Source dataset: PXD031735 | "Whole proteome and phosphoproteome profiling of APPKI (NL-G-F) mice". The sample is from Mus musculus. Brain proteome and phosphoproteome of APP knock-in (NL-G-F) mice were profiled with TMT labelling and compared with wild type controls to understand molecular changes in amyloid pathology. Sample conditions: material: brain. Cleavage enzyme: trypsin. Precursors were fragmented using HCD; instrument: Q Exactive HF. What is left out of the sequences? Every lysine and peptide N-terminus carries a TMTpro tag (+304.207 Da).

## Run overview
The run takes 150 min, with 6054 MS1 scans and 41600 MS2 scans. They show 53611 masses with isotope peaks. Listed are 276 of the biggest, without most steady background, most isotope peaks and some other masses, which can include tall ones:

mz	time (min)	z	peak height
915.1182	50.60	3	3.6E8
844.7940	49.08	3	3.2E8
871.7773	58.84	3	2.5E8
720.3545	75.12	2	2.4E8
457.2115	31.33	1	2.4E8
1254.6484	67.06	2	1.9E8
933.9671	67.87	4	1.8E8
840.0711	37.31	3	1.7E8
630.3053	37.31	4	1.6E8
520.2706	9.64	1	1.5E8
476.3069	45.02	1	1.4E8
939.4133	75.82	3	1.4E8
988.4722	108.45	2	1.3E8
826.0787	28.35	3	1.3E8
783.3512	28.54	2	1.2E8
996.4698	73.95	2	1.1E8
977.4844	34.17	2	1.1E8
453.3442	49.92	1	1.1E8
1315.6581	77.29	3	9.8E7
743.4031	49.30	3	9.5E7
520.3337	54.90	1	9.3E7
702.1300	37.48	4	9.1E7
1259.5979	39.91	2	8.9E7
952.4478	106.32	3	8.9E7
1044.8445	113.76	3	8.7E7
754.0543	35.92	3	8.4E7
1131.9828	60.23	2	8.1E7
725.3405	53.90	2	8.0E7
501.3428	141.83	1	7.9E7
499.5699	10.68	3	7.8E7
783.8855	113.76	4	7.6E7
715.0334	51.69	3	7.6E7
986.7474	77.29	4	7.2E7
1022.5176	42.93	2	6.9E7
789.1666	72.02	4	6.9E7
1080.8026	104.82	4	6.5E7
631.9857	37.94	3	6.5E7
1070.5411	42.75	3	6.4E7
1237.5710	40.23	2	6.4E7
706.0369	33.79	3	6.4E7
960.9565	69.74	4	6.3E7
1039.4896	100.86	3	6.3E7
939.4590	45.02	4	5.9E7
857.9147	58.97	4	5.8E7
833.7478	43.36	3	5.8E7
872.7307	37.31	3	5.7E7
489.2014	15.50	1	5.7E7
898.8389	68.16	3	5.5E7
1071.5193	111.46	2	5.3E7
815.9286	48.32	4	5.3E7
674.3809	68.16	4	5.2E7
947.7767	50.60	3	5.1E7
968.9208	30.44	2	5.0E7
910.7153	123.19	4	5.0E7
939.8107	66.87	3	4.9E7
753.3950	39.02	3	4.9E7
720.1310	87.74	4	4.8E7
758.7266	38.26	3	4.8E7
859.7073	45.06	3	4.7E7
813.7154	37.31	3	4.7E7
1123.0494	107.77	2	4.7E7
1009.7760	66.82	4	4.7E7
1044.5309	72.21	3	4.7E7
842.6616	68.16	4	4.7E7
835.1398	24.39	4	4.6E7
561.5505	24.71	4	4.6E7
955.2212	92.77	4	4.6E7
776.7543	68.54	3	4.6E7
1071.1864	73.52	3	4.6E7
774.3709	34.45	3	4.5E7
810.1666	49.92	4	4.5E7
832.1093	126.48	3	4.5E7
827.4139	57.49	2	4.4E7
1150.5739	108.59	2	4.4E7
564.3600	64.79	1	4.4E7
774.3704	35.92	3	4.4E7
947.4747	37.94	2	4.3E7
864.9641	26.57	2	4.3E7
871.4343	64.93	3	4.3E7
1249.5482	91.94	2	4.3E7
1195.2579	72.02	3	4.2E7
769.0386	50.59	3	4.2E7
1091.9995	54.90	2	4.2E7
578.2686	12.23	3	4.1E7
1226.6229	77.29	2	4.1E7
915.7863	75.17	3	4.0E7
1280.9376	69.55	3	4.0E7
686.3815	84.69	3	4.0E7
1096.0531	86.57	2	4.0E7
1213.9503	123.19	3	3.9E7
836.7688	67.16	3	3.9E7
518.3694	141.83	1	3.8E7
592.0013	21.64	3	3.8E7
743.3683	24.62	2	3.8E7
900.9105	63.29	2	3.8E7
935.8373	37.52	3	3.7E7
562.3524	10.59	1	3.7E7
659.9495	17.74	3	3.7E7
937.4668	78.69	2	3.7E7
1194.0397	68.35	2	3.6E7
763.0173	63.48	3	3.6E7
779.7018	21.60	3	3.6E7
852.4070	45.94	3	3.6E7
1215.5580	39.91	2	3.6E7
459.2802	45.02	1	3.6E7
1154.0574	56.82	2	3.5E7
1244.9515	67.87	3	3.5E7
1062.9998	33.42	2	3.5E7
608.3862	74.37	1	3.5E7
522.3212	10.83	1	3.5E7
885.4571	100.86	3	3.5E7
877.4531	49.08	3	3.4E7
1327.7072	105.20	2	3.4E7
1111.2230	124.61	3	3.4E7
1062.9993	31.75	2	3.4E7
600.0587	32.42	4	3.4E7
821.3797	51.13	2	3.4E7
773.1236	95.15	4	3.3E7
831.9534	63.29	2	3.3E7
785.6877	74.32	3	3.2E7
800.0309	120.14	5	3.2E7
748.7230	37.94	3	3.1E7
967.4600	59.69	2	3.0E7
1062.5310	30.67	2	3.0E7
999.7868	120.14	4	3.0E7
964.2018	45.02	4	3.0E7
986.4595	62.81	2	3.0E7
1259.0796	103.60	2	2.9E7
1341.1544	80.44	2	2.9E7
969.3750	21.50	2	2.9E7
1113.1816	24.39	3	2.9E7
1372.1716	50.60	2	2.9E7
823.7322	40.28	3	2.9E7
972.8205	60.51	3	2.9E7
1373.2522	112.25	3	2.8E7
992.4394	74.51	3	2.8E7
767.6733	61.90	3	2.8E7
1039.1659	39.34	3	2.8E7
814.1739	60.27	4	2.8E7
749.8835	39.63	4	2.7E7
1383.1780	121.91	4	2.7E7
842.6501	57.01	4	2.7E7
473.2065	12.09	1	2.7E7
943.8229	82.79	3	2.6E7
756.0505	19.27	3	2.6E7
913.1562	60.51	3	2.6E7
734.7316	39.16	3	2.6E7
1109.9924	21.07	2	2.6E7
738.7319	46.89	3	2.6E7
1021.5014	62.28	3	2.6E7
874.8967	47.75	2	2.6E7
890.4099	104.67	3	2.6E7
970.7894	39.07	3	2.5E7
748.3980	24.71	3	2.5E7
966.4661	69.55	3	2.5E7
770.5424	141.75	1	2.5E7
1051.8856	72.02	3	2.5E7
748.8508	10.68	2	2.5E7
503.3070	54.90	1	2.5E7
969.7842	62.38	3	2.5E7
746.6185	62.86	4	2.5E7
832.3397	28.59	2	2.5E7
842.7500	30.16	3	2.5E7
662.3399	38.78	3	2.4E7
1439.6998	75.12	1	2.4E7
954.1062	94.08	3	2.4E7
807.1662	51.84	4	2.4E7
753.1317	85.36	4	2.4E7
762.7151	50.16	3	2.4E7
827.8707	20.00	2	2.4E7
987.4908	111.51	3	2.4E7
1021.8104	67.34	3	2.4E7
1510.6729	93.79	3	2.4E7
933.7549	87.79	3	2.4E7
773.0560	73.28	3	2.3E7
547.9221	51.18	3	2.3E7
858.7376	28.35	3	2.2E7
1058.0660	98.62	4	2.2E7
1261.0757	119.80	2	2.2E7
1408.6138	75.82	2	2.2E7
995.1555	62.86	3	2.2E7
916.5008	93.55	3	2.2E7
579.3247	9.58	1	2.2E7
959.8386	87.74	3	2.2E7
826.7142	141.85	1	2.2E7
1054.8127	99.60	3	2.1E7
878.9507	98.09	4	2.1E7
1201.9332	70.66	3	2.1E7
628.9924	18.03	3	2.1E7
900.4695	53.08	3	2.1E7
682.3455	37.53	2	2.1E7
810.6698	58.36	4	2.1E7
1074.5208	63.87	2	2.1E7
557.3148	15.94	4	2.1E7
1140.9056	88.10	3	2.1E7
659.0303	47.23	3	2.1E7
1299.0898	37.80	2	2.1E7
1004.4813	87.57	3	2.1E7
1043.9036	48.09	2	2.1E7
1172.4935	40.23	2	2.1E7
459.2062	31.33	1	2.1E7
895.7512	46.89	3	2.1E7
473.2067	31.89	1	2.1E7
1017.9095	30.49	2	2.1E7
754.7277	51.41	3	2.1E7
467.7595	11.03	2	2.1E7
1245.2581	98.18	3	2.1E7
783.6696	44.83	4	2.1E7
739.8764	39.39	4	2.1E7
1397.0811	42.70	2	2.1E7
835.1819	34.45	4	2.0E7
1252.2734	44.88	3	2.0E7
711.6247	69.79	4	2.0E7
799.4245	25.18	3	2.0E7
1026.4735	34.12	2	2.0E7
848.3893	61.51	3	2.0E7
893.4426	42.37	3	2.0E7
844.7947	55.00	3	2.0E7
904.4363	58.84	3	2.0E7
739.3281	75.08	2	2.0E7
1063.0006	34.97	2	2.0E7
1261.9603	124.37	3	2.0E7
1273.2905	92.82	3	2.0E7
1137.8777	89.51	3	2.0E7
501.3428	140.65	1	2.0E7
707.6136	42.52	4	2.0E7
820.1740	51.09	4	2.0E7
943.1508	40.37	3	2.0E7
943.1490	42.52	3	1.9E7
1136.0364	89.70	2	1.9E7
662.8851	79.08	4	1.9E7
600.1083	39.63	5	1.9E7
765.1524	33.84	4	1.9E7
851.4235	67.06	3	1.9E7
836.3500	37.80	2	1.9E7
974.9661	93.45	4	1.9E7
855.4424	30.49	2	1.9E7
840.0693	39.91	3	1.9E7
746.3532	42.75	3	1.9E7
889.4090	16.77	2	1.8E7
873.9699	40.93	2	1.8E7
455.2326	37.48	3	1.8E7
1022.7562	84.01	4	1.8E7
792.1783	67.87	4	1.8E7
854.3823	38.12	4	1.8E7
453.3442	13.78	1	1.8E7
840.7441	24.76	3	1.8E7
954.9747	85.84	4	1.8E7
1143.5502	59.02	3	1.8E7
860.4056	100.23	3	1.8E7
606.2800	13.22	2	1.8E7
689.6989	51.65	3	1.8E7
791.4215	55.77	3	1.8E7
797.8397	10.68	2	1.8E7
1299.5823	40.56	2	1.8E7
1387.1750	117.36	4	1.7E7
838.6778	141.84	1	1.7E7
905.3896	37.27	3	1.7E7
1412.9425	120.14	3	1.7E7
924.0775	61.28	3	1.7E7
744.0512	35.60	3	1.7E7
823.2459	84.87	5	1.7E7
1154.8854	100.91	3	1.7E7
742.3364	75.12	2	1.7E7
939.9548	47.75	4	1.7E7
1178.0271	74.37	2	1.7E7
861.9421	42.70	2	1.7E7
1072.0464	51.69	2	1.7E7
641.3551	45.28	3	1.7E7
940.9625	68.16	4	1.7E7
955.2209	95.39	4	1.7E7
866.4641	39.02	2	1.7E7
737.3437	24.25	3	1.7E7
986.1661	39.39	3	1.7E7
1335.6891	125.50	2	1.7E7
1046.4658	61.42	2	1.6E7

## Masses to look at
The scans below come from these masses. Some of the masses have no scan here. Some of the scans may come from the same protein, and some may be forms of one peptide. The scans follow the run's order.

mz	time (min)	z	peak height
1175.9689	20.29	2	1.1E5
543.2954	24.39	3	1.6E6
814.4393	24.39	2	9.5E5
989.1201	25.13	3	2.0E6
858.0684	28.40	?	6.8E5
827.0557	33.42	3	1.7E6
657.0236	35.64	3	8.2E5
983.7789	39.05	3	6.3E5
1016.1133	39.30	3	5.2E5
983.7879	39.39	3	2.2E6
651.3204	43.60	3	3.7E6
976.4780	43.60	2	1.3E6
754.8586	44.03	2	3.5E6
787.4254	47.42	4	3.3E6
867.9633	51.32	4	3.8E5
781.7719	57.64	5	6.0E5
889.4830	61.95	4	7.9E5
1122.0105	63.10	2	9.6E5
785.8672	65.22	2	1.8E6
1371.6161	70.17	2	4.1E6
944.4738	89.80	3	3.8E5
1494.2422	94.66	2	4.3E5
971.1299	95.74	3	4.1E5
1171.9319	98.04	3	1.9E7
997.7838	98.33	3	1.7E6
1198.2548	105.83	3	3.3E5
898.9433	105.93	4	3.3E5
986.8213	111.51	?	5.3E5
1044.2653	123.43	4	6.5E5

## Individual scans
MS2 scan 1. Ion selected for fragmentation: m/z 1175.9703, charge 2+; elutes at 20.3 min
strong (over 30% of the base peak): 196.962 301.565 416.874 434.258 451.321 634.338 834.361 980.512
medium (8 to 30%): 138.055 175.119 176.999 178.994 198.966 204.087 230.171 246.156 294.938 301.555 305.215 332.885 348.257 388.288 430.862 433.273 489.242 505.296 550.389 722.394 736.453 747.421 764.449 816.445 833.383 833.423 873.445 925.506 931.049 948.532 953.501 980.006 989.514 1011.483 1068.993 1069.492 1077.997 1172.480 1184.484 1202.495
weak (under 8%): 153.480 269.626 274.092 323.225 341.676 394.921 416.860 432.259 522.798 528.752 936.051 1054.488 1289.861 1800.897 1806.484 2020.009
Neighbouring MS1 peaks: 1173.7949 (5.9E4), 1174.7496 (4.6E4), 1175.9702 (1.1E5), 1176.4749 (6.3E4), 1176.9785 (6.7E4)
Best match: EAELS(ph)HPS(ph)SDSEENEAR (prob. 0.65); or EAELS(ph)HPSS(ph)DSEENEAR (prob. 0.30)
Protein: Transient receptor potential cation channel subfamily M member 3 (Trpm3, J9SQF3)
Matched peaks for the leading candidate:
| m/z | ion |
|---|---|
| 175.119 | y1 |
| 246.156 | y2 |
| 489.242 | y4 |
| 834.361 | y7 |
| 434.258 | b1 |
| 505.296 | b2 |
| 634.338 | b3 |
| 747.421 | b4 |
| 1202.495 | y11-H3PO4 |
| 816.445 | b5-H3PO4 |
| 953.501 | b6-H3PO4 |
| 305.215 | cleaved tag |

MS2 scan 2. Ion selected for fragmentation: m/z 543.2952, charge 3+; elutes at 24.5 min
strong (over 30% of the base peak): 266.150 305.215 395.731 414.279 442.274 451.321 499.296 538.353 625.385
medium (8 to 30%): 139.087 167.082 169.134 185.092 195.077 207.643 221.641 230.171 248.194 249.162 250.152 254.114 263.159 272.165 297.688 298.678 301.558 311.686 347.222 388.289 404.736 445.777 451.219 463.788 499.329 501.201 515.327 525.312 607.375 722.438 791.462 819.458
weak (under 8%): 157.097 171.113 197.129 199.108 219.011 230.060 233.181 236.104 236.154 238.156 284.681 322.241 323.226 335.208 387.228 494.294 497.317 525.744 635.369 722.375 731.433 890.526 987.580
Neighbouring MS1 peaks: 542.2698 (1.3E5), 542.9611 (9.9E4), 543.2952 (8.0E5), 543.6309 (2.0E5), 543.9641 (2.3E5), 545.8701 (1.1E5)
Best match: HTPVS(ph)PSSK (prob. 0.90); or HT(ph)PVSPSSK (prob. 0.05)
Protein: Ankyrin-2 (Ank2, Q8C8R3)
Matched peaks for the leading candidate:
| m/z | ion |
|---|---|
| 451.321 | y1 |
| 538.353 | y2 |
| 625.385 | y3 |
| 722.438 | y4 |
| 442.274 | b1 |
| 221.641 | b1^2+ |
| 272.165 | b2^2+ |
| 607.375 | y3-H2O |
| 791.462 | y5-H3PO4 |
| 890.526 | y6-H3PO4 |
| 987.580 | y7-H3PO4 |
| 494.294 | y7-H3PO4^2+ |
| 525.312 | b2-H2O |
| 263.159 | b2-H2O^2+ |
| 311.686 | b3-H2O^2+ |
| 404.736 | b5-H3PO4^2+ |
| 414.279 | a1 |
| 515.327 | a2 |
| 157.097 | internal PS-CO |
| 167.082 | internal PS-H2O |
| 169.134 | internal PV-CO |
| 171.113 | internal TP-CO |
| 185.092 | internal PS |
| 197.129 | internal PV |
| 199.108 | internal TP |
| 305.215 | cleaved tag |

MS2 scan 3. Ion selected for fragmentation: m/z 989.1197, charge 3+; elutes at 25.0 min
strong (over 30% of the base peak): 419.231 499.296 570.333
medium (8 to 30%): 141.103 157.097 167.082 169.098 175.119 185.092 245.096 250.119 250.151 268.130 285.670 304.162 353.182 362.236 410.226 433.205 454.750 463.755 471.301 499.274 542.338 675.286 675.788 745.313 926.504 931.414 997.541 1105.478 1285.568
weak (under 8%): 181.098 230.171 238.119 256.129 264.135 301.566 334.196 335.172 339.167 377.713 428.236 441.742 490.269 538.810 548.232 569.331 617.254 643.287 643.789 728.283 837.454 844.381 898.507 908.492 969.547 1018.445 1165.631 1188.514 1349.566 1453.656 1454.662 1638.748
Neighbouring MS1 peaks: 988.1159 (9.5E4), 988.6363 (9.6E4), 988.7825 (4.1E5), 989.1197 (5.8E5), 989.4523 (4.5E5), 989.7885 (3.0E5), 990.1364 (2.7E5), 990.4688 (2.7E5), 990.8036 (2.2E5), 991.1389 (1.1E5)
Best match: GHAPSTAAPAPSPAPM(ox)SSSVQS(ph)DEER as its M+1 isotope (prob. 0.99)
Protein: Transmembrane protein 163 (Tmem163, Q8C996)
Matched peaks:
| m/z | ion |
|---|---|
| 175.119 | y1 |
| 304.162 | y2 |
| 433.205 | y3 |
| 548.232 | y4 |
| 362.236 | b1 |
| 499.296 | b2 |
| 250.151 | b2^2+ |
| 570.333 | b3 |
| 285.670 | b3^2+ |
| 334.196 | b4^2+ |
| 377.713 | b5^2+ |
| 428.236 | b6^2+ |
| 926.504 | b7 |
| 463.755 | b7^2+ |
| 997.541 | b8 |
| 499.274 | b8^2+ |
| 1165.631 | b10 |
| 617.254 | y5-H3PO4 |
| 745.313 | y6-H3PO4 |
| 844.381 | y7-H3PO4 |
| 931.414 | y8-H3PO4 |
| 1018.445 | y9-H3PO4 |
| 1105.478 | y10-H3PO4 |
| 1349.566 | y12-H3PO4 |
| 675.286 | y12-H3PO4^2+ |
| 837.454 | b6-H2O |
| 419.231 | b6-H2O^2+ |
| 908.492 | b7-H2O |
| 454.750 | b7-H2O^2+ |
| 490.269 | b8-H2O^2+ |
| 471.301 | a2 |
| 542.338 | a3 |
| 898.507 | a7 |
| 969.547 | a8 |
| 141.103 | internal AP-CO |
| 157.097 | internal PS-CO |
| 167.082 | internal PS-H2O |
| 169.098 | internal AP |
| 185.092 | internal PS |
| 238.119 | internal APS-H2O |
| 245.096 | internal PM(ox) |
| 256.129 | internal APS |
| 353.182 | internal PAPS |
| 675.788 | y12-H3PO4^2+ 13C |

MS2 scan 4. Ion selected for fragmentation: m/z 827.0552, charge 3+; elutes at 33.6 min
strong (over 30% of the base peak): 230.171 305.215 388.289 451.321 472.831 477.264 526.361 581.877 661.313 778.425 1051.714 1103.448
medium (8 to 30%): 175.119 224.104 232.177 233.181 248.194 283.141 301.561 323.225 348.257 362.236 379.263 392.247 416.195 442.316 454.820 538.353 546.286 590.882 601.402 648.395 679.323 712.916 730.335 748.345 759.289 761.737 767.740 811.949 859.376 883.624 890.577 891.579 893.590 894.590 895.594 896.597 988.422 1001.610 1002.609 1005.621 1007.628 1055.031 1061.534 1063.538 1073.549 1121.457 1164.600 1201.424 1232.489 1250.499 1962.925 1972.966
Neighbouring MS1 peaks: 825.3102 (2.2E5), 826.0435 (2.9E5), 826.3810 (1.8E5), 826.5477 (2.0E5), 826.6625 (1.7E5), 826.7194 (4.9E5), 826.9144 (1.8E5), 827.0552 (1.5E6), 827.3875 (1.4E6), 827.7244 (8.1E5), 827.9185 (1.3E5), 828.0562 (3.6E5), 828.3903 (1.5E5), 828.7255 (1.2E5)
Best match: GDS(ph)DS(ph)EEDEPAKK (prob. 0.99)
Protein: Papillary Renal Cell carcinoma (Translocation-associated) (Prcc, Q9EQC8)
Matched peaks:
| m/z | ion |
|---|---|
| 451.321 | y1 |
| 883.624 | y2 |
| 442.316 | y2^2+ |
| 1051.714 | y4 |
| 526.361 | y4^2+ |
| 590.882 | y5^2+ |
| 648.395 | y6^2+ |
| 712.916 | y7^2+ |
| 362.236 | b1 |
| 477.264 | b2 |
| 759.289 | b4 |
| 581.877 | y5-H2O^2+ |
| 811.949 | y9-H3PO4^2+ |
| 546.286 | b3-H3PO4 |
| 661.313 | b4-H3PO4 |
| 1201.424 | b8-H3PO4 |
| 601.402 | internal PAK |
| 305.215 | cleaved tag |

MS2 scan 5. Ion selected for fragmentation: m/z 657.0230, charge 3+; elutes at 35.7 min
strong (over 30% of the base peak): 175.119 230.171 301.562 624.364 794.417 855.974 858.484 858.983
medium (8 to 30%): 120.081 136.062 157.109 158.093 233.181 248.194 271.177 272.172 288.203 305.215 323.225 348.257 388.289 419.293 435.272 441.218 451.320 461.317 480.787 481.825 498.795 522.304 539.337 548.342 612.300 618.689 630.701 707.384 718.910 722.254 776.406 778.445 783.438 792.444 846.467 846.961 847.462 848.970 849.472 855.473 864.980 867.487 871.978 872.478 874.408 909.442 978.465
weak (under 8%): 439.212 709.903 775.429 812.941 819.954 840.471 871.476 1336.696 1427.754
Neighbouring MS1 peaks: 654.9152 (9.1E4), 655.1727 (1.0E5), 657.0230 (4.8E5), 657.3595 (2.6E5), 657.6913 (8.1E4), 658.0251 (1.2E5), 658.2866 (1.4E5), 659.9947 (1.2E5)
Best match: RKS(ph)DSNASFLR (prob. 0.99)
Protein: a variant or close relative of Ankyrin-2 (Ank2, Q8C8R3)
Matched peaks:
| m/z | ion |
|---|---|
| 175.119 | y1 |
| 288.203 | y2 |
| 435.272 | y3 |
| 522.304 | y4 |
| 707.384 | y6 |
| 794.417 | y7 |
| 909.442 | y8 |
| 461.317 | b1 |
| 157.109 | y1-H2O |
| 158.093 | y1-NH3 |
| 271.177 | y2-NH3 |
| 776.406 | y7-H2O |
| 978.465 | y9-H3PO4 |
| 481.825 | b3-H3PO4^2+ |
| 539.337 | b4-H3PO4^2+ |
| 718.910 | b8-H3PO4^2+ |
| 792.444 | b9-H3PO4^2+ |
| 624.364 | prec-H3PO4^3+ |
| 120.081 | imm F |
| 305.215 | cleaved tag |

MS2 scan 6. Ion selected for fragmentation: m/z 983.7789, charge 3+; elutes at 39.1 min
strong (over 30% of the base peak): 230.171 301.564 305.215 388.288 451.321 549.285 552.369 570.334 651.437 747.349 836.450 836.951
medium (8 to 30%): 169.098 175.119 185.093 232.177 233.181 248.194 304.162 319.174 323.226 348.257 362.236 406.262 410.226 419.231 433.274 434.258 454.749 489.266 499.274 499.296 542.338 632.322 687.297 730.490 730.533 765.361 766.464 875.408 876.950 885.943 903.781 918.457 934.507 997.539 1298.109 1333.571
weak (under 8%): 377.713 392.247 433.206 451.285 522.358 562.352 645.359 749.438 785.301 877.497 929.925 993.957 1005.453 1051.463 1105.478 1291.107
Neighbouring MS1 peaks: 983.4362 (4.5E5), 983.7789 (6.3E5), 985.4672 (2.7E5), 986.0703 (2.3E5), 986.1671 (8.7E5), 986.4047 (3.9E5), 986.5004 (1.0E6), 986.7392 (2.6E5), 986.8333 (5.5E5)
Best match: GHAPSTAAPAPSPAPMSSSVQS(ph)DEER as its M+1 isotope (prob. 0.30); or GHAPSTAAPAPSPAPMSSS(ph)VQSDEER as its M+1 isotope (prob. 0.20); or GHAPSTAAPAPSPAPMSS(ph)SVQSDEER as its M+1 isotope (prob. 0.20); or GHAPSTAAPAPSPAPMS(ph)SSVQSDEER as its M+1 isotope (prob. 0.15); or none of these (prob. 0.15)
Protein: Transmembrane protein 163 (Tmem163, Q8C996)
Matched peaks for the leading candidate:
| m/z | ion |
|---|---|
| 175.119 | y1 |
| 304.162 | y2 |
| 433.206 | y3 |
| 362.236 | b1 |
| 499.296 | b2 |
| 570.334 | b3 |
| 377.713 | b5^2+ |
| 997.539 | b8 |
| 499.274 | b8^2+ |
| 1105.478 | y10-H3PO4 |
| 1333.571 | y12-H3PO4 |
| 419.231 | b6-H2O^2+ |
| 454.749 | b7-H2O^2+ |
| 542.338 | a3 |
| 305.215 | cleaved tag |

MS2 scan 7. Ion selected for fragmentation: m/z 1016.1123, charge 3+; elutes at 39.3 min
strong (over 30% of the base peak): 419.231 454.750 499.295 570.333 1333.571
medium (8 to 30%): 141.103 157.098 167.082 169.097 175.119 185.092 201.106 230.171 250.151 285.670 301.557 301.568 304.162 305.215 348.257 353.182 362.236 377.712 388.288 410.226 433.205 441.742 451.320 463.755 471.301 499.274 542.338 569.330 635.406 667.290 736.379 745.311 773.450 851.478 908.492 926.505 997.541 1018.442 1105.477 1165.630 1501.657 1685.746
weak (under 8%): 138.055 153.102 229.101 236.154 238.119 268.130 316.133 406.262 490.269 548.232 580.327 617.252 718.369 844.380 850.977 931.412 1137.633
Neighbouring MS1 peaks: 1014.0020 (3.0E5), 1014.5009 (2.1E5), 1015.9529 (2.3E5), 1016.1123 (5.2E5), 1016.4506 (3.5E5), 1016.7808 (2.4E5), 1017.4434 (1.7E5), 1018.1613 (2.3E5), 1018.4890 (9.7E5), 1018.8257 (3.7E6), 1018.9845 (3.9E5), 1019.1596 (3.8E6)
Best match: GHAPSTAAPAPS(ph)PAPM(ox)SSSVQS(ph)DEER as its M+2 isotope (prob. 0.95)
Protein: Transmembrane protein 163 (Tmem163, Q8C996)
Matched peaks:
| m/z | ion |
|---|---|
| 175.119 | y1 |
| 304.162 | y2 |
| 433.205 | y3 |
| 548.232 | y4 |
| 362.236 | b1 |
| 499.295 | b2 |
| 250.151 | b2^2+ |
| 570.333 | b3 |
| 285.670 | b3^2+ |
| 377.712 | b5^2+ |
| 926.505 | b7 |
| 463.755 | b7^2+ |
| 997.541 | b8 |
| 499.274 | b8^2+ |
| 1165.630 | b10 |
| 617.252 | y5-H3PO4 |
| 745.311 | y6-H3PO4 |
| 844.380 | y7-H3PO4 |
| 931.412 | y8-H3PO4 |
| 1018.442 | y9-H3PO4 |
| 1105.477 | y10-H3PO4 |
| 419.231 | b6-H2O^2+ |
| 908.492 | b7-H2O |
| 454.750 | b7-H2O^2+ |
| 490.269 | b8-H2O^2+ |
| 471.301 | a2 |
| 542.338 | a3 |
| 1137.633 | a10 |
| 141.103 | internal AP-CO |
| 157.098 | internal PS-CO |
| 167.082 | internal PS-H2O |
| 169.097 | internal AP |
| 185.092 | internal PS |
| 316.133 | internal APM(ox) |
| 305.215 | cleaved tag |

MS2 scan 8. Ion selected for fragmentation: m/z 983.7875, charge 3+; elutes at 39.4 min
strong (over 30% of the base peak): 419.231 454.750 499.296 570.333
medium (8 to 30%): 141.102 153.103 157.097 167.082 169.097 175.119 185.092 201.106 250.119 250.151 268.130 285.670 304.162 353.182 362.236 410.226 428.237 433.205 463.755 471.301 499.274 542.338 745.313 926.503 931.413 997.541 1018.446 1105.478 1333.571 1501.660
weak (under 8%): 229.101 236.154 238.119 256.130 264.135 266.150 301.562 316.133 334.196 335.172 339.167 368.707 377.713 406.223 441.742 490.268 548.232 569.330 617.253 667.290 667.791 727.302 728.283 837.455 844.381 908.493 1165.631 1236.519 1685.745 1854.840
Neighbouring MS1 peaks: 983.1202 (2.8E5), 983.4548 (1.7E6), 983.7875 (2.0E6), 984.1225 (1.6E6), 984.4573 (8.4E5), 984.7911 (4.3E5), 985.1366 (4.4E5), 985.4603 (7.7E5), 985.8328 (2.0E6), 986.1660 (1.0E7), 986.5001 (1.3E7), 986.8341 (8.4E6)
Best match: GHAPSTAAPAPSPAPMSSSVQS(ph)DEER as its M+1 isotope (prob. 0.99)
Protein: Transmembrane protein 163 (Tmem163, Q8C996)
Matched peaks:
| m/z | ion |
|---|---|
| 175.119 | y1 |
| 304.162 | y2 |
| 433.205 | y3 |
| 548.232 | y4 |
| 362.236 | b1 |
| 499.296 | b2 |
| 250.151 | b2^2+ |
| 570.333 | b3 |
| 285.670 | b3^2+ |
| 334.196 | b4^2+ |
| 377.713 | b5^2+ |
| 428.237 | b6^2+ |
| 926.503 | b7 |
| 463.755 | b7^2+ |
| 997.541 | b8 |
| 499.274 | b8^2+ |
| 1165.631 | b10 |
| 617.253 | y5-H3PO4 |
| 745.313 | y6-H3PO4 |
| 844.381 | y7-H3PO4 |
| 931.413 | y8-H3PO4 |
| 1018.446 | y9-H3PO4 |
| 1105.478 | y10-H3PO4 |
| 1236.519 | y11-H3PO4 |
| 1333.571 | y12-H3PO4 |
| 667.290 | y12-H3PO4^2+ |
| 1501.660 | y14-H3PO4 |
| 1685.745 | y16-H3PO4 |
| 368.707 | b5-H2O^2+ |
| 837.455 | b6-H2O |
| 419.231 | b6-H2O^2+ |
| 908.493 | b7-H2O |
| 454.750 | b7-H2O^2+ |
| 490.268 | b8-H2O^2+ |
| 471.301 | a2 |
| 542.338 | a3 |
| 141.102 | internal AP-CO |
| 157.097 | internal PS-CO |
| 167.082 | internal PS-H2O |
| 169.097 | internal AP |
| 185.092 | internal PS |
| 201.106 | internal PM-CO |
| 229.101 | internal PM |
| 238.119 | internal APS-H2O |
| 256.130 | internal APS |
| 266.150 | internal PAP |
| 316.133 | internal PMS |
| 353.182 | internal PAPS |
| 667.791 | y12-H3PO4^2+ 13C |

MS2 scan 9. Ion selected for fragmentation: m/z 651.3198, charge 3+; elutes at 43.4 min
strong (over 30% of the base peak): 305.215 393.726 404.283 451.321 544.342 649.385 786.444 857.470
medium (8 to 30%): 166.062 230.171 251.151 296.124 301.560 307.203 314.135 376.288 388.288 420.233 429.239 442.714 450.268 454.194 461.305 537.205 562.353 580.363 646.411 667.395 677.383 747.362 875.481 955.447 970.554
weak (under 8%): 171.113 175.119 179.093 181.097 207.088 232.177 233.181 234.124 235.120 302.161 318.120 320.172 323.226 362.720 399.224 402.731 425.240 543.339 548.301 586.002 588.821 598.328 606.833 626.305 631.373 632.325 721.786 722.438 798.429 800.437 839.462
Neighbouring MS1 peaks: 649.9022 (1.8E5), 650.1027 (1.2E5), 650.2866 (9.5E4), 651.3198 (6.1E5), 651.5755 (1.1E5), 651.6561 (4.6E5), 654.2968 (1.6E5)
Best match: VGT(ph)PTDIHS(ph)EK (prob. 0.95)
Protein: Ankyrin-2 (Ank2, Q8C8R3)
Matched peaks:
| m/z | ion |
|---|---|
| 451.321 | y1 |
| 580.363 | y2 |
| 747.362 | y3 |
| 442.714 | y4^2+ |
| 404.283 | b1 |
| 461.305 | b2 |
| 955.447 | b6 |
| 562.353 | y2-H2O |
| 649.385 | y3-H3PO4 |
| 786.444 | y4-H3PO4 |
| 393.726 | y4-H3PO4^2+ |
| 450.268 | y5-H3PO4^2+ |
| 606.833 | y8-H3PO4^2+ |
| 544.342 | b3-H3PO4 |
| 857.470 | b6-H3PO4 |
| 970.554 | b7-H3PO4 |
| 376.288 | a1 |
| 251.151 | internal IH |
| 296.124 | internal PTD-H2O |
| 314.135 | internal PTD |
| 305.215 | cleaved tag |

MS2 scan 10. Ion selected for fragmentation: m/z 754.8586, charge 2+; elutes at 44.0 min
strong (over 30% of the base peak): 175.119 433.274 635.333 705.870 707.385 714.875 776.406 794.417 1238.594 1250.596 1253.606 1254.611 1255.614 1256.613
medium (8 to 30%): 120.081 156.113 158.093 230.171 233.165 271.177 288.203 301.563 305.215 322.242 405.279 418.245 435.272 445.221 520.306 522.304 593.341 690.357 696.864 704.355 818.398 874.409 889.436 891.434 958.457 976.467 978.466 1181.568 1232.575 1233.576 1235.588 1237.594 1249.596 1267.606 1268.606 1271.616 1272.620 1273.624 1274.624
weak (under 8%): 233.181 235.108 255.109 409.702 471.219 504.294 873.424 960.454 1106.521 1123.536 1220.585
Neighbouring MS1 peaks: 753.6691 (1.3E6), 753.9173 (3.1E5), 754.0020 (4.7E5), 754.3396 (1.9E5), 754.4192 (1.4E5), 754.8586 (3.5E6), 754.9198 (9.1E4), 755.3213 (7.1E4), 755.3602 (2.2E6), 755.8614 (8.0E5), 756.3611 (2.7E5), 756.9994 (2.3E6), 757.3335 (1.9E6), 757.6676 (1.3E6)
Best match: QSDS(ph)NASFLR (prob. 0.99)
Protein: a variant or close relative of Ankyrin-2 (Ank2, Q8C8R3)
Matched peaks:
| m/z | ion |
|---|---|
| 175.119 | y1 |
| 288.203 | y2 |
| 435.272 | y3 |
| 522.304 | y4 |
| 593.341 | y5 |
| 707.385 | y6 |
| 433.274 | b1 |
| 520.306 | b2 |
| 635.333 | b3 |
| 158.093 | y1-NH3 |
| 271.177 | y2-NH3 |
| 418.245 | y3-NH3 |
| 504.294 | y4-H2O |
| 690.357 | y6-NH3 |
| 776.406 | y7-H3PO4 |
| 891.434 | y8-H3PO4 |
| 978.466 | y9-H3PO4 |
| 704.355 | b4-H3PO4 |
| 818.398 | b5-H3PO4 |
| 889.436 | b6-H3PO4 |
| 976.467 | b7-H3PO4 |
| 1123.536 | b8-H3PO4 |
| 405.279 | a1 |
| 705.870 | prec-H3PO4^2+ |
| 235.108 | internal SF |
| 120.081 | imm F |
| 305.215 | cleaved tag |

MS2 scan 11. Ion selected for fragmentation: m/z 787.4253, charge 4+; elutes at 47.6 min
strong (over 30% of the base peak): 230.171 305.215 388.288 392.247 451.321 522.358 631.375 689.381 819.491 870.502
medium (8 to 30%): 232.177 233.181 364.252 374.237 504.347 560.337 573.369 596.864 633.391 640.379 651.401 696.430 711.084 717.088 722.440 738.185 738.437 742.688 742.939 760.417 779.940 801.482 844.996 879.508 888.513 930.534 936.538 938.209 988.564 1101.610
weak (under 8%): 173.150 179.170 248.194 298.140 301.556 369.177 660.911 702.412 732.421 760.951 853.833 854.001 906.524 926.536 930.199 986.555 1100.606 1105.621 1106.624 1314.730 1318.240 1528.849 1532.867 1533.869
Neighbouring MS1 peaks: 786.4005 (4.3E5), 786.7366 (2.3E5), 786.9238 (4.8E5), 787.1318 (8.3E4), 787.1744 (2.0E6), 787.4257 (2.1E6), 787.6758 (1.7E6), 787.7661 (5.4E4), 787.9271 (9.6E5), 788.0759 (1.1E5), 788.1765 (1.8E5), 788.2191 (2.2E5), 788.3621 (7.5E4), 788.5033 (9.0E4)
Best match: no peptide assigned

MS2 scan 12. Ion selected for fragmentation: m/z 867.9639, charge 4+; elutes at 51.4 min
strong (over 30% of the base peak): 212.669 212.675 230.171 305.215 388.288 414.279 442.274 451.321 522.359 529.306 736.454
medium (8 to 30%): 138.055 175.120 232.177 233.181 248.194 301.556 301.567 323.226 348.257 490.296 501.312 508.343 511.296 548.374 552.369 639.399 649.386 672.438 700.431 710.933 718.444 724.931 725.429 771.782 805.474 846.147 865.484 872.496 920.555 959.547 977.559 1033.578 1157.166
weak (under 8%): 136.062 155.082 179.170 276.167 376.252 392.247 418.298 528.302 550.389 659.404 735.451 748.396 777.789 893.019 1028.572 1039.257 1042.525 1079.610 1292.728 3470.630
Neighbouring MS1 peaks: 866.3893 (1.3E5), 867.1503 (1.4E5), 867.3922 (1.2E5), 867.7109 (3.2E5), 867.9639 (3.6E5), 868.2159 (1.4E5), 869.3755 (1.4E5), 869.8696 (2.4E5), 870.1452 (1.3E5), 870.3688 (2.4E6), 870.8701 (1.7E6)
Best match: HSPVFSGKPEKHS(ph)PGS(ph)PSTK as its M+1 isotope (prob. 0.99)
Protein: Ankyrin-2 (Ank2, Q8C8R3)
Matched peaks:
| m/z | ion |
|---|---|
| 451.321 | y1 |
| 552.369 | y2 |
| 639.399 | y3 |
| 736.454 | y4 |
| 442.274 | b1 |
| 529.306 | b2 |
| 725.429 | b4 |
| 872.496 | b5 |
| 724.931 | b8^2+ |
| 718.444 | y4-H2O |
| 805.474 | y5-H3PO4 |
| 959.547 | y7-H3PO4 |
| 511.296 | b2-H2O |
| 1157.166 | b13-H3PO4^2+ |
| 414.279 | a1 |
| 501.312 | a2 |
| 155.082 | internal PG |
| 659.404 | internal KPE |
| 920.555 | internal PVFSGK |
| 305.215 | cleaved tag |

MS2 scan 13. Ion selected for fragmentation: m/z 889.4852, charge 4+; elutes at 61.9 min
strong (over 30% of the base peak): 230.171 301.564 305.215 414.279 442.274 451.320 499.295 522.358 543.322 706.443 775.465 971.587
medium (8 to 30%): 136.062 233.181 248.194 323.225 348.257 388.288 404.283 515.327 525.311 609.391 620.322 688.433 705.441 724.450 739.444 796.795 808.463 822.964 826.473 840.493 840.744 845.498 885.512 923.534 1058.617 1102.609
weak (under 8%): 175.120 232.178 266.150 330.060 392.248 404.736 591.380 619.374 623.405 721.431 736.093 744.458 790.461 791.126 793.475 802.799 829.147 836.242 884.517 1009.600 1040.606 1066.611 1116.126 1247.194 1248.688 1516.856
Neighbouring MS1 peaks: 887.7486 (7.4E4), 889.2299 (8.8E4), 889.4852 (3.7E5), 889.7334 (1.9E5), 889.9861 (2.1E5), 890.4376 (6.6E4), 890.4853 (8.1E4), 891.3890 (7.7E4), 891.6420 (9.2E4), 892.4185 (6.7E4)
Best match: HTPVS(ph)PSSKNEKLSPVS(ph)PSAK as its M+1 isotope (prob. 0.70); or HTPVSPS(ph)SKNEKLSPVS(ph)PSAK as its M+1 isotope (prob. 0.10); or HTPVSPSS(ph)KNEKLSPVS(ph)PSAK as its M+1 isotope (prob. 0.10)
Protein: Ankyrin-2 (Ank2, Q8C8R3)
Matched peaks for the leading candidate:
| m/z | ion |
|---|---|
| 451.320 | y1 |
| 522.358 | y2 |
| 609.391 | y3 |
| 706.443 | y4 |
| 442.274 | b1 |
| 543.322 | b2 |
| 739.444 | b4 |
| 591.380 | y3-H2O |
| 688.433 | y4-H2O |
| 775.465 | y5-H3PO4 |
| 971.587 | y7-H3PO4 |
| 1058.617 | y8-H3PO4 |
| 525.311 | b2-H2O |
| 721.431 | b4-H2O |
| 808.463 | b5-H3PO4 |
| 404.736 | b5-H3PO4^2+ |
| 414.279 | a1 |
| 515.327 | a2 |
| 305.215 | cleaved tag |

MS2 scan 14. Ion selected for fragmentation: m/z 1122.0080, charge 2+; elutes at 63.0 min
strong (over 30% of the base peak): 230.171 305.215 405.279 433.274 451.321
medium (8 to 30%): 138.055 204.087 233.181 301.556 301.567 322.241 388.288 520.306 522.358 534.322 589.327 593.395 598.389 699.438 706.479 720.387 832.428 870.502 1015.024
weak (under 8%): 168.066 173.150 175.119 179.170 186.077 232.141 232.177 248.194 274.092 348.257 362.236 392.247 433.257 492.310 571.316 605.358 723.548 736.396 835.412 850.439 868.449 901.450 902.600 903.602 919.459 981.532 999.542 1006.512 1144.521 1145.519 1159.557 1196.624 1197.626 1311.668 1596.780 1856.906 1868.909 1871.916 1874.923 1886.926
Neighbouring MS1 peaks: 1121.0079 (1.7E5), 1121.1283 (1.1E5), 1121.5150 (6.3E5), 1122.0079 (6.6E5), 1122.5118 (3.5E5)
Best match: QSS(ph)FNS(ph)QEGNTFK as its M+1 isotope (prob. 0.98)
Protein: Transient receptor potential cation channel subfamily M member 3 (Trpm3, J9SQF3)
Matched peaks:
| m/z | ion |
|---|---|
| 451.321 | y1 |
| 598.389 | y2 |
| 699.438 | y3 |
| 870.502 | y5 |
| 999.542 | y6 |
| 433.274 | b1 |
| 520.306 | b2 |
| 981.532 | y6-H2O |
| 1196.624 | y8-H3PO4 |
| 589.327 | b3-H3PO4 |
| 736.396 | b4-H3PO4 |
| 850.439 | b5-H3PO4 |
| 405.279 | a1 |
| 492.310 | a2 |
| 305.215 | cleaved tag |
| 1197.626 | y8-H3PO4 13C |

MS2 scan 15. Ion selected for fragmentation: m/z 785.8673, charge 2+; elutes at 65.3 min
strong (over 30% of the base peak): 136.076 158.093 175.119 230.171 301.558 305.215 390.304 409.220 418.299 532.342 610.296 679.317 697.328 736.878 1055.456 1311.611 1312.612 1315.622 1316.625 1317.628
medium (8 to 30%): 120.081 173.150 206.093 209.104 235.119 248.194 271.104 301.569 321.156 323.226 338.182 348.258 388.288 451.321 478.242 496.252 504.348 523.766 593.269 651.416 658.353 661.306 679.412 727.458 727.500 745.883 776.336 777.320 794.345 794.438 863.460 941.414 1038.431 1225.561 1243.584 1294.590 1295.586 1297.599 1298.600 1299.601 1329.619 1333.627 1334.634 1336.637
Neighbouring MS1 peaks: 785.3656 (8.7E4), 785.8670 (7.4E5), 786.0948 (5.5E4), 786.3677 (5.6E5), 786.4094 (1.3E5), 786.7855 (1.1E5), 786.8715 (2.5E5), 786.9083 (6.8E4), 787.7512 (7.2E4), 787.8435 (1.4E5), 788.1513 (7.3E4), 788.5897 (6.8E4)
Best match: INFDS(ph)NSAYR (prob. 0.99)
Protein: Succinate--CoA ligase [ADP-forming] subunit beta, mitochondrial (Sucla2, Q9Z2I9)
Matched peaks:
| m/z | ion |
|---|---|
| 175.119 | y1 |
| 338.182 | y2 |
| 409.220 | y3 |
| 496.252 | y4 |
| 610.296 | y5 |
| 418.299 | b1 |
| 532.342 | b2 |
| 679.412 | b3 |
| 794.438 | b4 |
| 158.093 | y1-NH3 |
| 321.156 | y2-NH3 |
| 478.242 | y4-H2O |
| 593.269 | y5-NH3 |
| 679.317 | y6-H3PO4 |
| 794.345 | y7-H3PO4 |
| 941.414 | y8-H3PO4 |
| 1055.456 | y9-H3PO4 |
| 863.460 | b5-H3PO4 |
| 390.304 | a1 |
| 504.348 | a2 |
| 651.416 | a3 |
| 736.878 | prec-H3PO4^2+ |
| 120.081 | imm F |
| 136.076 | imm Y |
| 305.215 | cleaved tag |

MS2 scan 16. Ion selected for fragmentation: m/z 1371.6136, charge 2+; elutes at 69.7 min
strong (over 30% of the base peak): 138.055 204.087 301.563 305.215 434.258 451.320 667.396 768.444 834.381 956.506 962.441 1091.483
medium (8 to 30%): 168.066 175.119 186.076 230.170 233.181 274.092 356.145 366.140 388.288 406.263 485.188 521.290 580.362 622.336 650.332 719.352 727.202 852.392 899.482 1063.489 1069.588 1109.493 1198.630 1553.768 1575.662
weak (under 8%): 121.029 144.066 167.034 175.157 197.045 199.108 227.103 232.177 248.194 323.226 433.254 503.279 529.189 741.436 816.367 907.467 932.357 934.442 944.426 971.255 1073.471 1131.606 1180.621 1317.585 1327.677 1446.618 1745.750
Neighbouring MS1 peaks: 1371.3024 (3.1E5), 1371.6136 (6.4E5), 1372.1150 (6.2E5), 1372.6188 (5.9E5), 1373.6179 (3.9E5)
Best match: ESES(ph)DQEPEEEIGMTSEK (prob. 0.99)
Protein: Ankyrin-2 (Ank2, Q8C8R3)
Matched peaks:
| m/z | ion |
|---|---|
| 451.320 | y1 |
| 580.362 | y2 |
| 667.396 | y3 |
| 768.444 | y4 |
| 899.482 | y5 |
| 956.506 | y6 |
| 1069.588 | y7 |
| 1198.630 | y8 |
| 1327.677 | y9 |
| 1553.768 | y11 |
| 434.258 | b1 |
| 521.290 | b2 |
| 650.332 | b3 |
| 932.357 | b5 |
| 1180.621 | y8-H2O |
| 503.279 | b2-H2O |
| 719.352 | b4-H3PO4 |
| 834.381 | b5-H3PO4 |
| 962.441 | b6-H3PO4 |
| 1091.483 | b7-H3PO4 |
| 1317.585 | b9-H3PO4 |
| 1446.618 | b10-H3PO4 |
| 1575.662 | b11-H3PO4 |
| 406.263 | a1 |
| 622.336 | a3 |
| 199.108 | internal EP-CO |
| 227.103 | internal EP |
| 356.145 | internal EPE |
| 485.188 | internal EPEE |
| 305.215 | cleaved tag |

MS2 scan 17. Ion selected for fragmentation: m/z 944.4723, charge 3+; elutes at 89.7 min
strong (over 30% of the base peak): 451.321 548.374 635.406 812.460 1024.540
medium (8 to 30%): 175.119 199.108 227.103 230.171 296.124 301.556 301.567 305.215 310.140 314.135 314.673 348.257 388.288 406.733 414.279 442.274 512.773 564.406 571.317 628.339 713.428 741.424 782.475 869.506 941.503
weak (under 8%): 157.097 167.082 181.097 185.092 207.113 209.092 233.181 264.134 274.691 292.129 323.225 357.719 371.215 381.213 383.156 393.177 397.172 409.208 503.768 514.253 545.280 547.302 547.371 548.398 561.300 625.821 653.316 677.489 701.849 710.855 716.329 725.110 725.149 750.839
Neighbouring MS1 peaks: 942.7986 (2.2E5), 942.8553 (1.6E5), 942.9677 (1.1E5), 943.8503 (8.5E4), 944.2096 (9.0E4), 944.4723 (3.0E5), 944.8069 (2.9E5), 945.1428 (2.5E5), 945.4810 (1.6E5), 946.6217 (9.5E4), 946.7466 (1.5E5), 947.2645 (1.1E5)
Best match: HEGLAET(ph)PETSPESLSFSPK (prob. 0.99)
Protein: Ankyrin-2 (Ank2, Q8C8R3)
Matched peaks:
| m/z | ion |
|---|---|
| 451.321 | y1 |
| 548.374 | y2 |
| 274.691 | y2^2+ |
| 635.406 | y3 |
| 782.475 | y4 |
| 869.506 | y5 |
| 442.274 | b1 |
| 571.317 | b2 |
| 628.339 | b3 |
| 314.673 | b3^2+ |
| 741.424 | b4 |
| 371.215 | b4^2+ |
| 812.460 | b5 |
| 406.733 | b5^2+ |
| 941.503 | b6 |
| 1024.540 | b7-H3PO4 |
| 512.773 | b7-H3PO4^2+ |
| 561.300 | b8-H3PO4^2+ |
| 625.821 | b9-H3PO4^2+ |
| 716.329 | b10-H2O^2+ |
| 414.279 | a1 |
| 713.428 | a4 |
| 157.097 | internal SP-CO |
| 167.082 | internal SP-H2O |
| 185.092 | internal SP |
| 199.108 | internal PE-CO |
| 209.092 | internal PE-H2O |
| 227.103 | internal PE |
| 296.124 | internal SPE-H2O |
| 314.135 | internal SPE |
| 514.253 | internal PESLS |
| 305.215 | cleaved tag |

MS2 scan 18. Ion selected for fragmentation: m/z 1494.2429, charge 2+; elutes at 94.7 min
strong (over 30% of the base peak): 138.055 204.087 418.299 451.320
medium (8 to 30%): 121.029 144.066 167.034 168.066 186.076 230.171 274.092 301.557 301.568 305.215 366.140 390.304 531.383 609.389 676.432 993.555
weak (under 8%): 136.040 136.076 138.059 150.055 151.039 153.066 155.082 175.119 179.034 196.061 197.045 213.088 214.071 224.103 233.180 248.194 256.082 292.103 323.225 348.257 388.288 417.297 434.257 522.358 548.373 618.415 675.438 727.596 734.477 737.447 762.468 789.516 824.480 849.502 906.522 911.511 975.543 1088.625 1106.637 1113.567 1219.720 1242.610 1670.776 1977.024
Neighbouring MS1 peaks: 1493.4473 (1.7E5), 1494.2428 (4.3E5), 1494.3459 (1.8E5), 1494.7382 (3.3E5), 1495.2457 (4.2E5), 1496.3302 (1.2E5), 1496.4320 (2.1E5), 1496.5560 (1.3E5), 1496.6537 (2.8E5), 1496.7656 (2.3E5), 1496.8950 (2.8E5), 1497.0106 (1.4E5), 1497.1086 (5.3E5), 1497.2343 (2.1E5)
Best match: IISGSSGSLLSSGS(ph)QESDSSQSAK (prob. 0.40); or IISGSSGSLLS(ph)SGSQESDSSQSAK (prob. 0.30); or IISGSSGSLLSS(ph)GSQESDSSQSAK (prob. 0.30)
Protein: FERM domain-containing protein 4A (Frmd4a, Q8BIE6)
Matched peaks for the leading candidate:
| m/z | ion |
|---|---|
| 451.320 | y1 |
| 522.358 | y2 |
| 609.389 | y3 |
| 737.447 | y4 |
| 824.480 | y5 |
| 911.511 | y6 |
| 1113.567 | y8 |
| 1242.610 | y9 |
| 418.299 | b1 |
| 531.383 | b2 |
| 618.415 | b3 |
| 675.438 | b4 |
| 762.468 | b5 |
| 849.502 | b6 |
| 906.522 | b7 |
| 993.555 | b8 |
| 1106.637 | b9 |
| 1219.720 | b10 |
| 1670.776 | y14-H3PO4 |
| 975.543 | b8-H2O |
| 1088.625 | b9-H2O |
| 390.304 | a1 |
| 734.477 | a5 |
| 305.215 | cleaved tag |

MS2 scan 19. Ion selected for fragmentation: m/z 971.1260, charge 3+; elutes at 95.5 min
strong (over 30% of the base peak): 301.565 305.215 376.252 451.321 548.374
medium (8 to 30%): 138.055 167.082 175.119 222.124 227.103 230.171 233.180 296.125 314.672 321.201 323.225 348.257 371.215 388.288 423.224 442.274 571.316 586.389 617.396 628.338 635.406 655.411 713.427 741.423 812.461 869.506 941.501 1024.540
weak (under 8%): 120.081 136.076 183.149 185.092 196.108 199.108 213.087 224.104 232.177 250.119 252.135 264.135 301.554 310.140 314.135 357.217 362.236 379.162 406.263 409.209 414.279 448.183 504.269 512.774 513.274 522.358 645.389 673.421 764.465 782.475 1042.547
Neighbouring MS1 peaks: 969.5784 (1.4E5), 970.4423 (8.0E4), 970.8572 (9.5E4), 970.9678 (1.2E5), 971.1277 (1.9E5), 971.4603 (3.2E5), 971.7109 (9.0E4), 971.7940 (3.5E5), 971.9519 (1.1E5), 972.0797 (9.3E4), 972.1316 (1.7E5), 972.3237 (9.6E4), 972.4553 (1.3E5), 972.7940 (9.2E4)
Against scan 17, the neutral mass is about 79.96 Da heavier. Shared peaks include scan 17's b4^2+, b5, b6, y1, y2, y3, y4 and y5.
Best match: HEGLAET(ph)PETS(ph)PESLSFSPK (prob. 0.55); or HEGLAETPETS(ph)PES(ph)LSFSPK (prob. 0.10); or HEGLAET(ph)PETSPES(ph)LSFSPK (prob. 0.10); or HEGLAET(ph)PET(ph)SPESLSFSPK (prob. 0.10); or none of these (prob. 0.15)
Protein: Ankyrin-2 (Ank2, Q8C8R3)
Matched peaks for the leading candidate:
| m/z | ion |
|---|---|
| 451.321 | y1 |
| 548.374 | y2 |
| 635.406 | y3 |
| 782.475 | y4 |
| 869.506 | y5 |
| 442.274 | b1 |
| 571.316 | b2 |
| 628.338 | b3 |
| 314.672 | b3^2+ |
| 741.423 | b4 |
| 371.215 | b4^2+ |
| 812.461 | b5 |
| 941.501 | b6 |
| 617.396 | y3-H2O |
| 764.465 | y4-H2O |
| 1024.540 | b7-H3PO4 |
| 512.774 | b7-H3PO4^2+ |
| 414.279 | a1 |
| 713.427 | a4 |
| 167.082 | internal SP-H2O |
| 185.092 | internal SP |
| 199.108 | internal PE-CO |
| 227.103 | internal PE |
| 296.125 | internal PES-H2O |
| 314.135 | internal PES |
| 120.081 | imm F |
| 305.215 | cleaved tag |
| 513.274 | b7-H3PO4^2+ 13C |

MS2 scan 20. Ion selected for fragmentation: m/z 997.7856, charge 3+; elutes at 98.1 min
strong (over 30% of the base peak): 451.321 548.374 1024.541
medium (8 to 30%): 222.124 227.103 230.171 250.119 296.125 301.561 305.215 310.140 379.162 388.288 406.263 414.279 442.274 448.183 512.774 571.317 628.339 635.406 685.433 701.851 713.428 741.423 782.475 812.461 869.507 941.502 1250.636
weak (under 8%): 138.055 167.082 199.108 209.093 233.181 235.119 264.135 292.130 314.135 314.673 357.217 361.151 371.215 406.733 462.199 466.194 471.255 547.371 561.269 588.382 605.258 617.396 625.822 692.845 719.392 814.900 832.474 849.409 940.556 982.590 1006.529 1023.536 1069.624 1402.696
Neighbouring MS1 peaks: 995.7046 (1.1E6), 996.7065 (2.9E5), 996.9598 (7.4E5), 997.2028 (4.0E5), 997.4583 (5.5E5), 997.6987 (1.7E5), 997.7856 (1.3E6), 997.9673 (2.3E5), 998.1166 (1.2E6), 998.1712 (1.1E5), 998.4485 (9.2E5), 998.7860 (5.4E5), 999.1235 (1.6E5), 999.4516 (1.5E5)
Relative to scan 17, the neutral mass is about 159.94 Da heavier. The peaks in common include that scan's b5, b5^2+, b6, y1, y2, y3, y4 and y5.
Best match: HEGLAET(ph)PET(ph)S(ph)PESLSFSPK (prob. 0.90); or HEGLAET(ph)PETS(ph)PES(ph)LSFSPK (prob. 0.05)
Protein: Ankyrin-2 (Ank2, Q8C8R3)
Matched peaks for the leading candidate:
| m/z | ion |
|---|---|
| 451.321 | y1 |
| 548.374 | y2 |
| 635.406 | y3 |
| 782.475 | y4 |
| 869.507 | y5 |
| 982.590 | y6 |
| 1069.624 | y7 |
| 442.274 | b1 |
| 571.317 | b2 |
| 628.339 | b3 |
| 314.673 | b3^2+ |
| 741.423 | b4 |
| 371.215 | b4^2+ |
| 812.461 | b5 |
| 406.733 | b5^2+ |
| 941.502 | b6 |
| 471.255 | b6^2+ |
| 617.396 | y3-H2O |
| 1024.541 | b7-H3PO4 |
| 512.774 | b7-H3PO4^2+ |
| 1250.636 | b9-H3PO4 |
| 625.822 | b9-H3PO4^2+ |
| 414.279 | a1 |
| 713.428 | a4 |
| 199.108 | internal PE-CO |
| 209.093 | internal PE-H2O |
| 227.103 | internal PE |
| 296.125 | internal PES-H2O |
| 314.135 | internal PES |
| 305.215 | cleaved tag |

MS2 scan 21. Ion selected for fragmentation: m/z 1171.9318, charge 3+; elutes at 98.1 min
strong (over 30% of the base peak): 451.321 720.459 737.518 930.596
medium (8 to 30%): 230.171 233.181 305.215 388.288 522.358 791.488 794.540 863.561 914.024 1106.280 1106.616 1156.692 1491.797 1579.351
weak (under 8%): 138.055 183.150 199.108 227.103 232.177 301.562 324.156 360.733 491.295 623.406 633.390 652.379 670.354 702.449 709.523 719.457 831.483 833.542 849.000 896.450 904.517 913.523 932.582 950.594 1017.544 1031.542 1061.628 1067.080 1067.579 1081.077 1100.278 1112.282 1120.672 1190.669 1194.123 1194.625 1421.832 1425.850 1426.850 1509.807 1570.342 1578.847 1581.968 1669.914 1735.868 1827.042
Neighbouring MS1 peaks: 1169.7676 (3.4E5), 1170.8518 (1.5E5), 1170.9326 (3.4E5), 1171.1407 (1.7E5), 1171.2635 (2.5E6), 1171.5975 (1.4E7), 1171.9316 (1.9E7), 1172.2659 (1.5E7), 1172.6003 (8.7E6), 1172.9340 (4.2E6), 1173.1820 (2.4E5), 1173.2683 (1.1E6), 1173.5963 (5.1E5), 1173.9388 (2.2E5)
Best match: KGS(ph)SEES(ph)VDEDRGLVPEPLPTAK as its M+1 isotope (prob. 0.55); or KGSS(ph)EES(ph)VDEDRGLVPEPLPTAK as its M+1 isotope (prob. 0.30); or KGS(ph)S(ph)EESVDEDRGLVPEPLPTAK as its M+1 isotope (prob. 0.10)
Protein: Ankyrin-2 (Ank2, Q8C8R3)
Matched peaks for the leading candidate:
| m/z | ion |
|---|---|
| 451.321 | y1 |
| 522.358 | y2 |
| 623.406 | y3 |
| 720.459 | y4 |
| 360.733 | y4^2+ |
| 833.542 | y5 |
| 930.596 | y6 |
| 1156.692 | y8 |
| 1581.968 | y12 |
| 791.488 | y12^2+ |
| 849.000 | y13^2+ |
| 913.523 | y14^2+ |
| 737.518 | b1 |
| 794.540 | b2 |
| 702.449 | y4-H2O |
| 904.517 | y14-H2O^2+ |
| 863.561 | b3-H3PO4 |
| 950.594 | b4-H3PO4 |
| 1031.542 | b4-NH3 |
| 709.523 | a1 |
| 199.108 | internal PT |
| 227.103 | internal PE |
| 324.156 | internal PEP |
| 305.215 | cleaved tag |
| 914.024 | y14^2+ 13C |

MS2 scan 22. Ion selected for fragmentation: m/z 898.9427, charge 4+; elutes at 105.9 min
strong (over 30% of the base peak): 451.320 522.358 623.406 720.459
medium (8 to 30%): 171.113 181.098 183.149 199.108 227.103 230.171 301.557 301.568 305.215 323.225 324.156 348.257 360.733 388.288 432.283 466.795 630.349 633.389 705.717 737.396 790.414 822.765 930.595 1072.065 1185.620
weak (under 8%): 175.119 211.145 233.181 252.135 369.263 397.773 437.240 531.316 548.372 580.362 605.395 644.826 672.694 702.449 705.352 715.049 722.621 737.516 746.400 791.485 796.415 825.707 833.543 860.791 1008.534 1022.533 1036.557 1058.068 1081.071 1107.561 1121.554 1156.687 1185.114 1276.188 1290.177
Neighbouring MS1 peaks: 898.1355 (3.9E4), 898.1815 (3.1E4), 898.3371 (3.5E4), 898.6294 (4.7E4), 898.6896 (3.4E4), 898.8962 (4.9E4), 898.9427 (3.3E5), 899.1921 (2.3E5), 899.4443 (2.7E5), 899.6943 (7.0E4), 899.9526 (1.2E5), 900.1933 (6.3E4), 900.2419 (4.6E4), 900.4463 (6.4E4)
Best match: KGS(ph)S(ph)EES(ph)VDEDRGLVPEPLPTAK (prob. 0.98)
Protein: Ankyrin-2 (Ank2, Q8C8R3)
Matched peaks:
| m/z | ion |
|---|---|
| 451.320 | y1 |
| 522.358 | y2 |
| 623.406 | y3 |
| 720.459 | y4 |
| 360.733 | y4^2+ |
| 833.543 | y5 |
| 930.595 | y6 |
| 1156.687 | y8 |
| 791.485 | y12^2+ |
| 737.516 | b1 |
| 369.263 | b1^2+ |
| 397.773 | b2^2+ |
| 605.395 | y3-H2O |
| 702.449 | y4-H2O |
| 432.283 | b3-H3PO4^2+ |
| 644.826 | b6-H3PO4^2+ |
| 171.113 | internal GL |
| 181.098 | internal PT-H2O |
| 183.149 | internal PL-CO |
| 199.108 | internal PT |
| 211.145 | internal PL |
| 227.103 | internal PE |
| 324.156 | internal PEP |
| 437.240 | internal PEPL |
| 305.215 | cleaved tag |

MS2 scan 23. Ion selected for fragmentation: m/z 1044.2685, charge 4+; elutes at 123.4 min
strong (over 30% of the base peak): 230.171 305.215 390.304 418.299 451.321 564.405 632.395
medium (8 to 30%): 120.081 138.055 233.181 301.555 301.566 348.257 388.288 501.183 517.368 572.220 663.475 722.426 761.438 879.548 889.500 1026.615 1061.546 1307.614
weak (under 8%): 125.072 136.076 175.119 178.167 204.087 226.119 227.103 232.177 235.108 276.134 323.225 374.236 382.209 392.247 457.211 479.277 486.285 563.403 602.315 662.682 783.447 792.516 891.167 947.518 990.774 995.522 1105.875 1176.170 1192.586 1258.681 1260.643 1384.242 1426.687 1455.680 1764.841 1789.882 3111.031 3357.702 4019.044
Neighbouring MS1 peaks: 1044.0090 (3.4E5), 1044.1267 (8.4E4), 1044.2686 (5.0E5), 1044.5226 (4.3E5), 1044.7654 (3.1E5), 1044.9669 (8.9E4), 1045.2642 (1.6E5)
Best match: IVDEQGDMDFQIS(ph)PDRKTS(ph)TDFSEVIK as its M+1 isotope (prob. 0.40); or IVDEQGDMDFQIS(ph)PDRKT(ph)STDFSEVIK as its M+1 isotope (prob. 0.25); or IVDEQGDMDFQIS(ph)PDRKTST(ph)DFSEVIK as its M+1 isotope (prob. 0.20); or IVDEQGDMDFQISPDRKT(ph)S(ph)TDFSEVIK as its M+1 isotope (prob. 0.05)
Protein: Ankyrin-2 (Ank2, Q8C8R3)
Matched peaks for the leading candidate:
| m/z | ion |
|---|---|
| 451.321 | y1 |
| 564.405 | y2 |
| 663.475 | y3 |
| 792.516 | y4 |
| 879.548 | y5 |
| 1026.615 | y6 |
| 418.299 | b1 |
| 517.368 | b2 |
| 632.395 | b3 |
| 761.438 | b4 |
| 889.500 | b5 |
| 1061.546 | b7 |
| 1192.586 | b8 |
| 1307.614 | b9 |
| 1764.841 | b13-H3PO4 |
| 390.304 | a1 |
| 235.108 | internal FS |
| 276.134 | internal FQ |
| 120.081 | imm F |
| 305.215 | cleaved tag |

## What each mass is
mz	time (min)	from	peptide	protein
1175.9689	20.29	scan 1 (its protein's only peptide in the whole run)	EAELS(ph)HPS(ph)SDSEENEAR (site uncertain)	Trpm3 (rests on one peptide)
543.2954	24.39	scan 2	HTPVS(ph)PSSK (site uncertain)	Ank2
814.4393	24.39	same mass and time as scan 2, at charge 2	HTPVS(ph)PSSK (site uncertain)	Ank2
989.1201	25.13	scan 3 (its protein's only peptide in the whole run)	GHAPSTAAPAPSPAPM(ox)SSSVQS(ph)DEER as its M+1 isotope	Tmem163 (rests on one peptide)
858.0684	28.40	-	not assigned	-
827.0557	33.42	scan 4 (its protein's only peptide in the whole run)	GDS(ph)DS(ph)EEDEPAKK	Prcc (rests on one peptide)
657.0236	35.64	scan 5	RKS(ph)DSNASFLR	a variant or close relative of Ank2
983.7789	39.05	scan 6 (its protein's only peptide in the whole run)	GHAPSTAAPAPSPAPMSSSVQS(ph)DEER as its M+1 isotope (site uncertain)	Tmem163 (rests on one peptide)
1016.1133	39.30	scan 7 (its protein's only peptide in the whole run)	GHAPSTAAPAPS(ph)PAPM(ox)SSSVQS(ph)DEER as its M+2 isotope	Tmem163 (rests on one peptide)
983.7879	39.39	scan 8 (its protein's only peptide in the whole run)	GHAPSTAAPAPSPAPMSSSVQS(ph)DEER as its M+1 isotope	Tmem163 (rests on one peptide)
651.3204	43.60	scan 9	VGT(ph)PTDIHS(ph)EK	Ank2
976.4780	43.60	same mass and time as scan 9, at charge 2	VGT(ph)PTDIHS(ph)EK	Ank2
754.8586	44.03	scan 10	QSDS(ph)NASFLR	a variant or close relative of Ank2
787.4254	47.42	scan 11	not assigned	-
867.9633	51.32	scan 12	HSPVFSGKPEKHS(ph)PGS(ph)PSTK as its M+1 isotope	Ank2
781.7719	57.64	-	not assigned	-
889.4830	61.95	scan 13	HTPVS(ph)PSSKNEKLSPVS(ph)PSAK as its M+1 isotope (site uncertain)	Ank2
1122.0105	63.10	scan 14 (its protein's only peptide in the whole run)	QSS(ph)FNS(ph)QEGNTFK as its M+1 isotope	Trpm3 (rests on one peptide)
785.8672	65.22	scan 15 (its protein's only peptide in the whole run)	INFDS(ph)NSAYR	Sucla2 (rests on one peptide)
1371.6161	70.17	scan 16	ESES(ph)DQEPEEEIGMTSEK	Ank2
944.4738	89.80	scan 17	HEGLAET(ph)PETSPESLSFSPK	Ank2
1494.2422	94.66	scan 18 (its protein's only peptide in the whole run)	IISGSSGSLLSSGS(ph)QESDSSQSAK (site uncertain)	Frmd4a (rests on one peptide)
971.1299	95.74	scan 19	HEGLAET(ph)PETS(ph)PESLSFSPK (site uncertain)	Ank2
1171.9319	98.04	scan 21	KGS(ph)SEES(ph)VDEDRGLVPEPLPTAK as its M+1 isotope (site uncertain)	Ank2
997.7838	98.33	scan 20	HEGLAET(ph)PET(ph)S(ph)PESLSFSPK (site uncertain)	Ank2
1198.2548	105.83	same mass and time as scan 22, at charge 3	KGS(ph)S(ph)EES(ph)VDEDRGLVPEPLPTAK	Ank2
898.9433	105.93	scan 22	KGS(ph)S(ph)EES(ph)VDEDRGLVPEPLPTAK	Ank2
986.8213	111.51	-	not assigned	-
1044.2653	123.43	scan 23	IVDEQGDMDFQIS(ph)PDRKTS(ph)TDFSEVIK as its M+1 isotope (site uncertain)	Ank2

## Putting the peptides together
- Scans 1 and 14: 2 peptides of Transient receptor potential cation channel subfamily M member 3 (Trpm3, J9SQF3). These scans cover residues 1323-1335 and 1612-1628 of its 1732 residues.
- Scans 2, 5, 9, 10, 12, 13, 16, 17, 19, 20, 21, 22 and 23: 10 peptides of Ankyrin-2 (Ank2, Q8C8R3) or of its close relatives.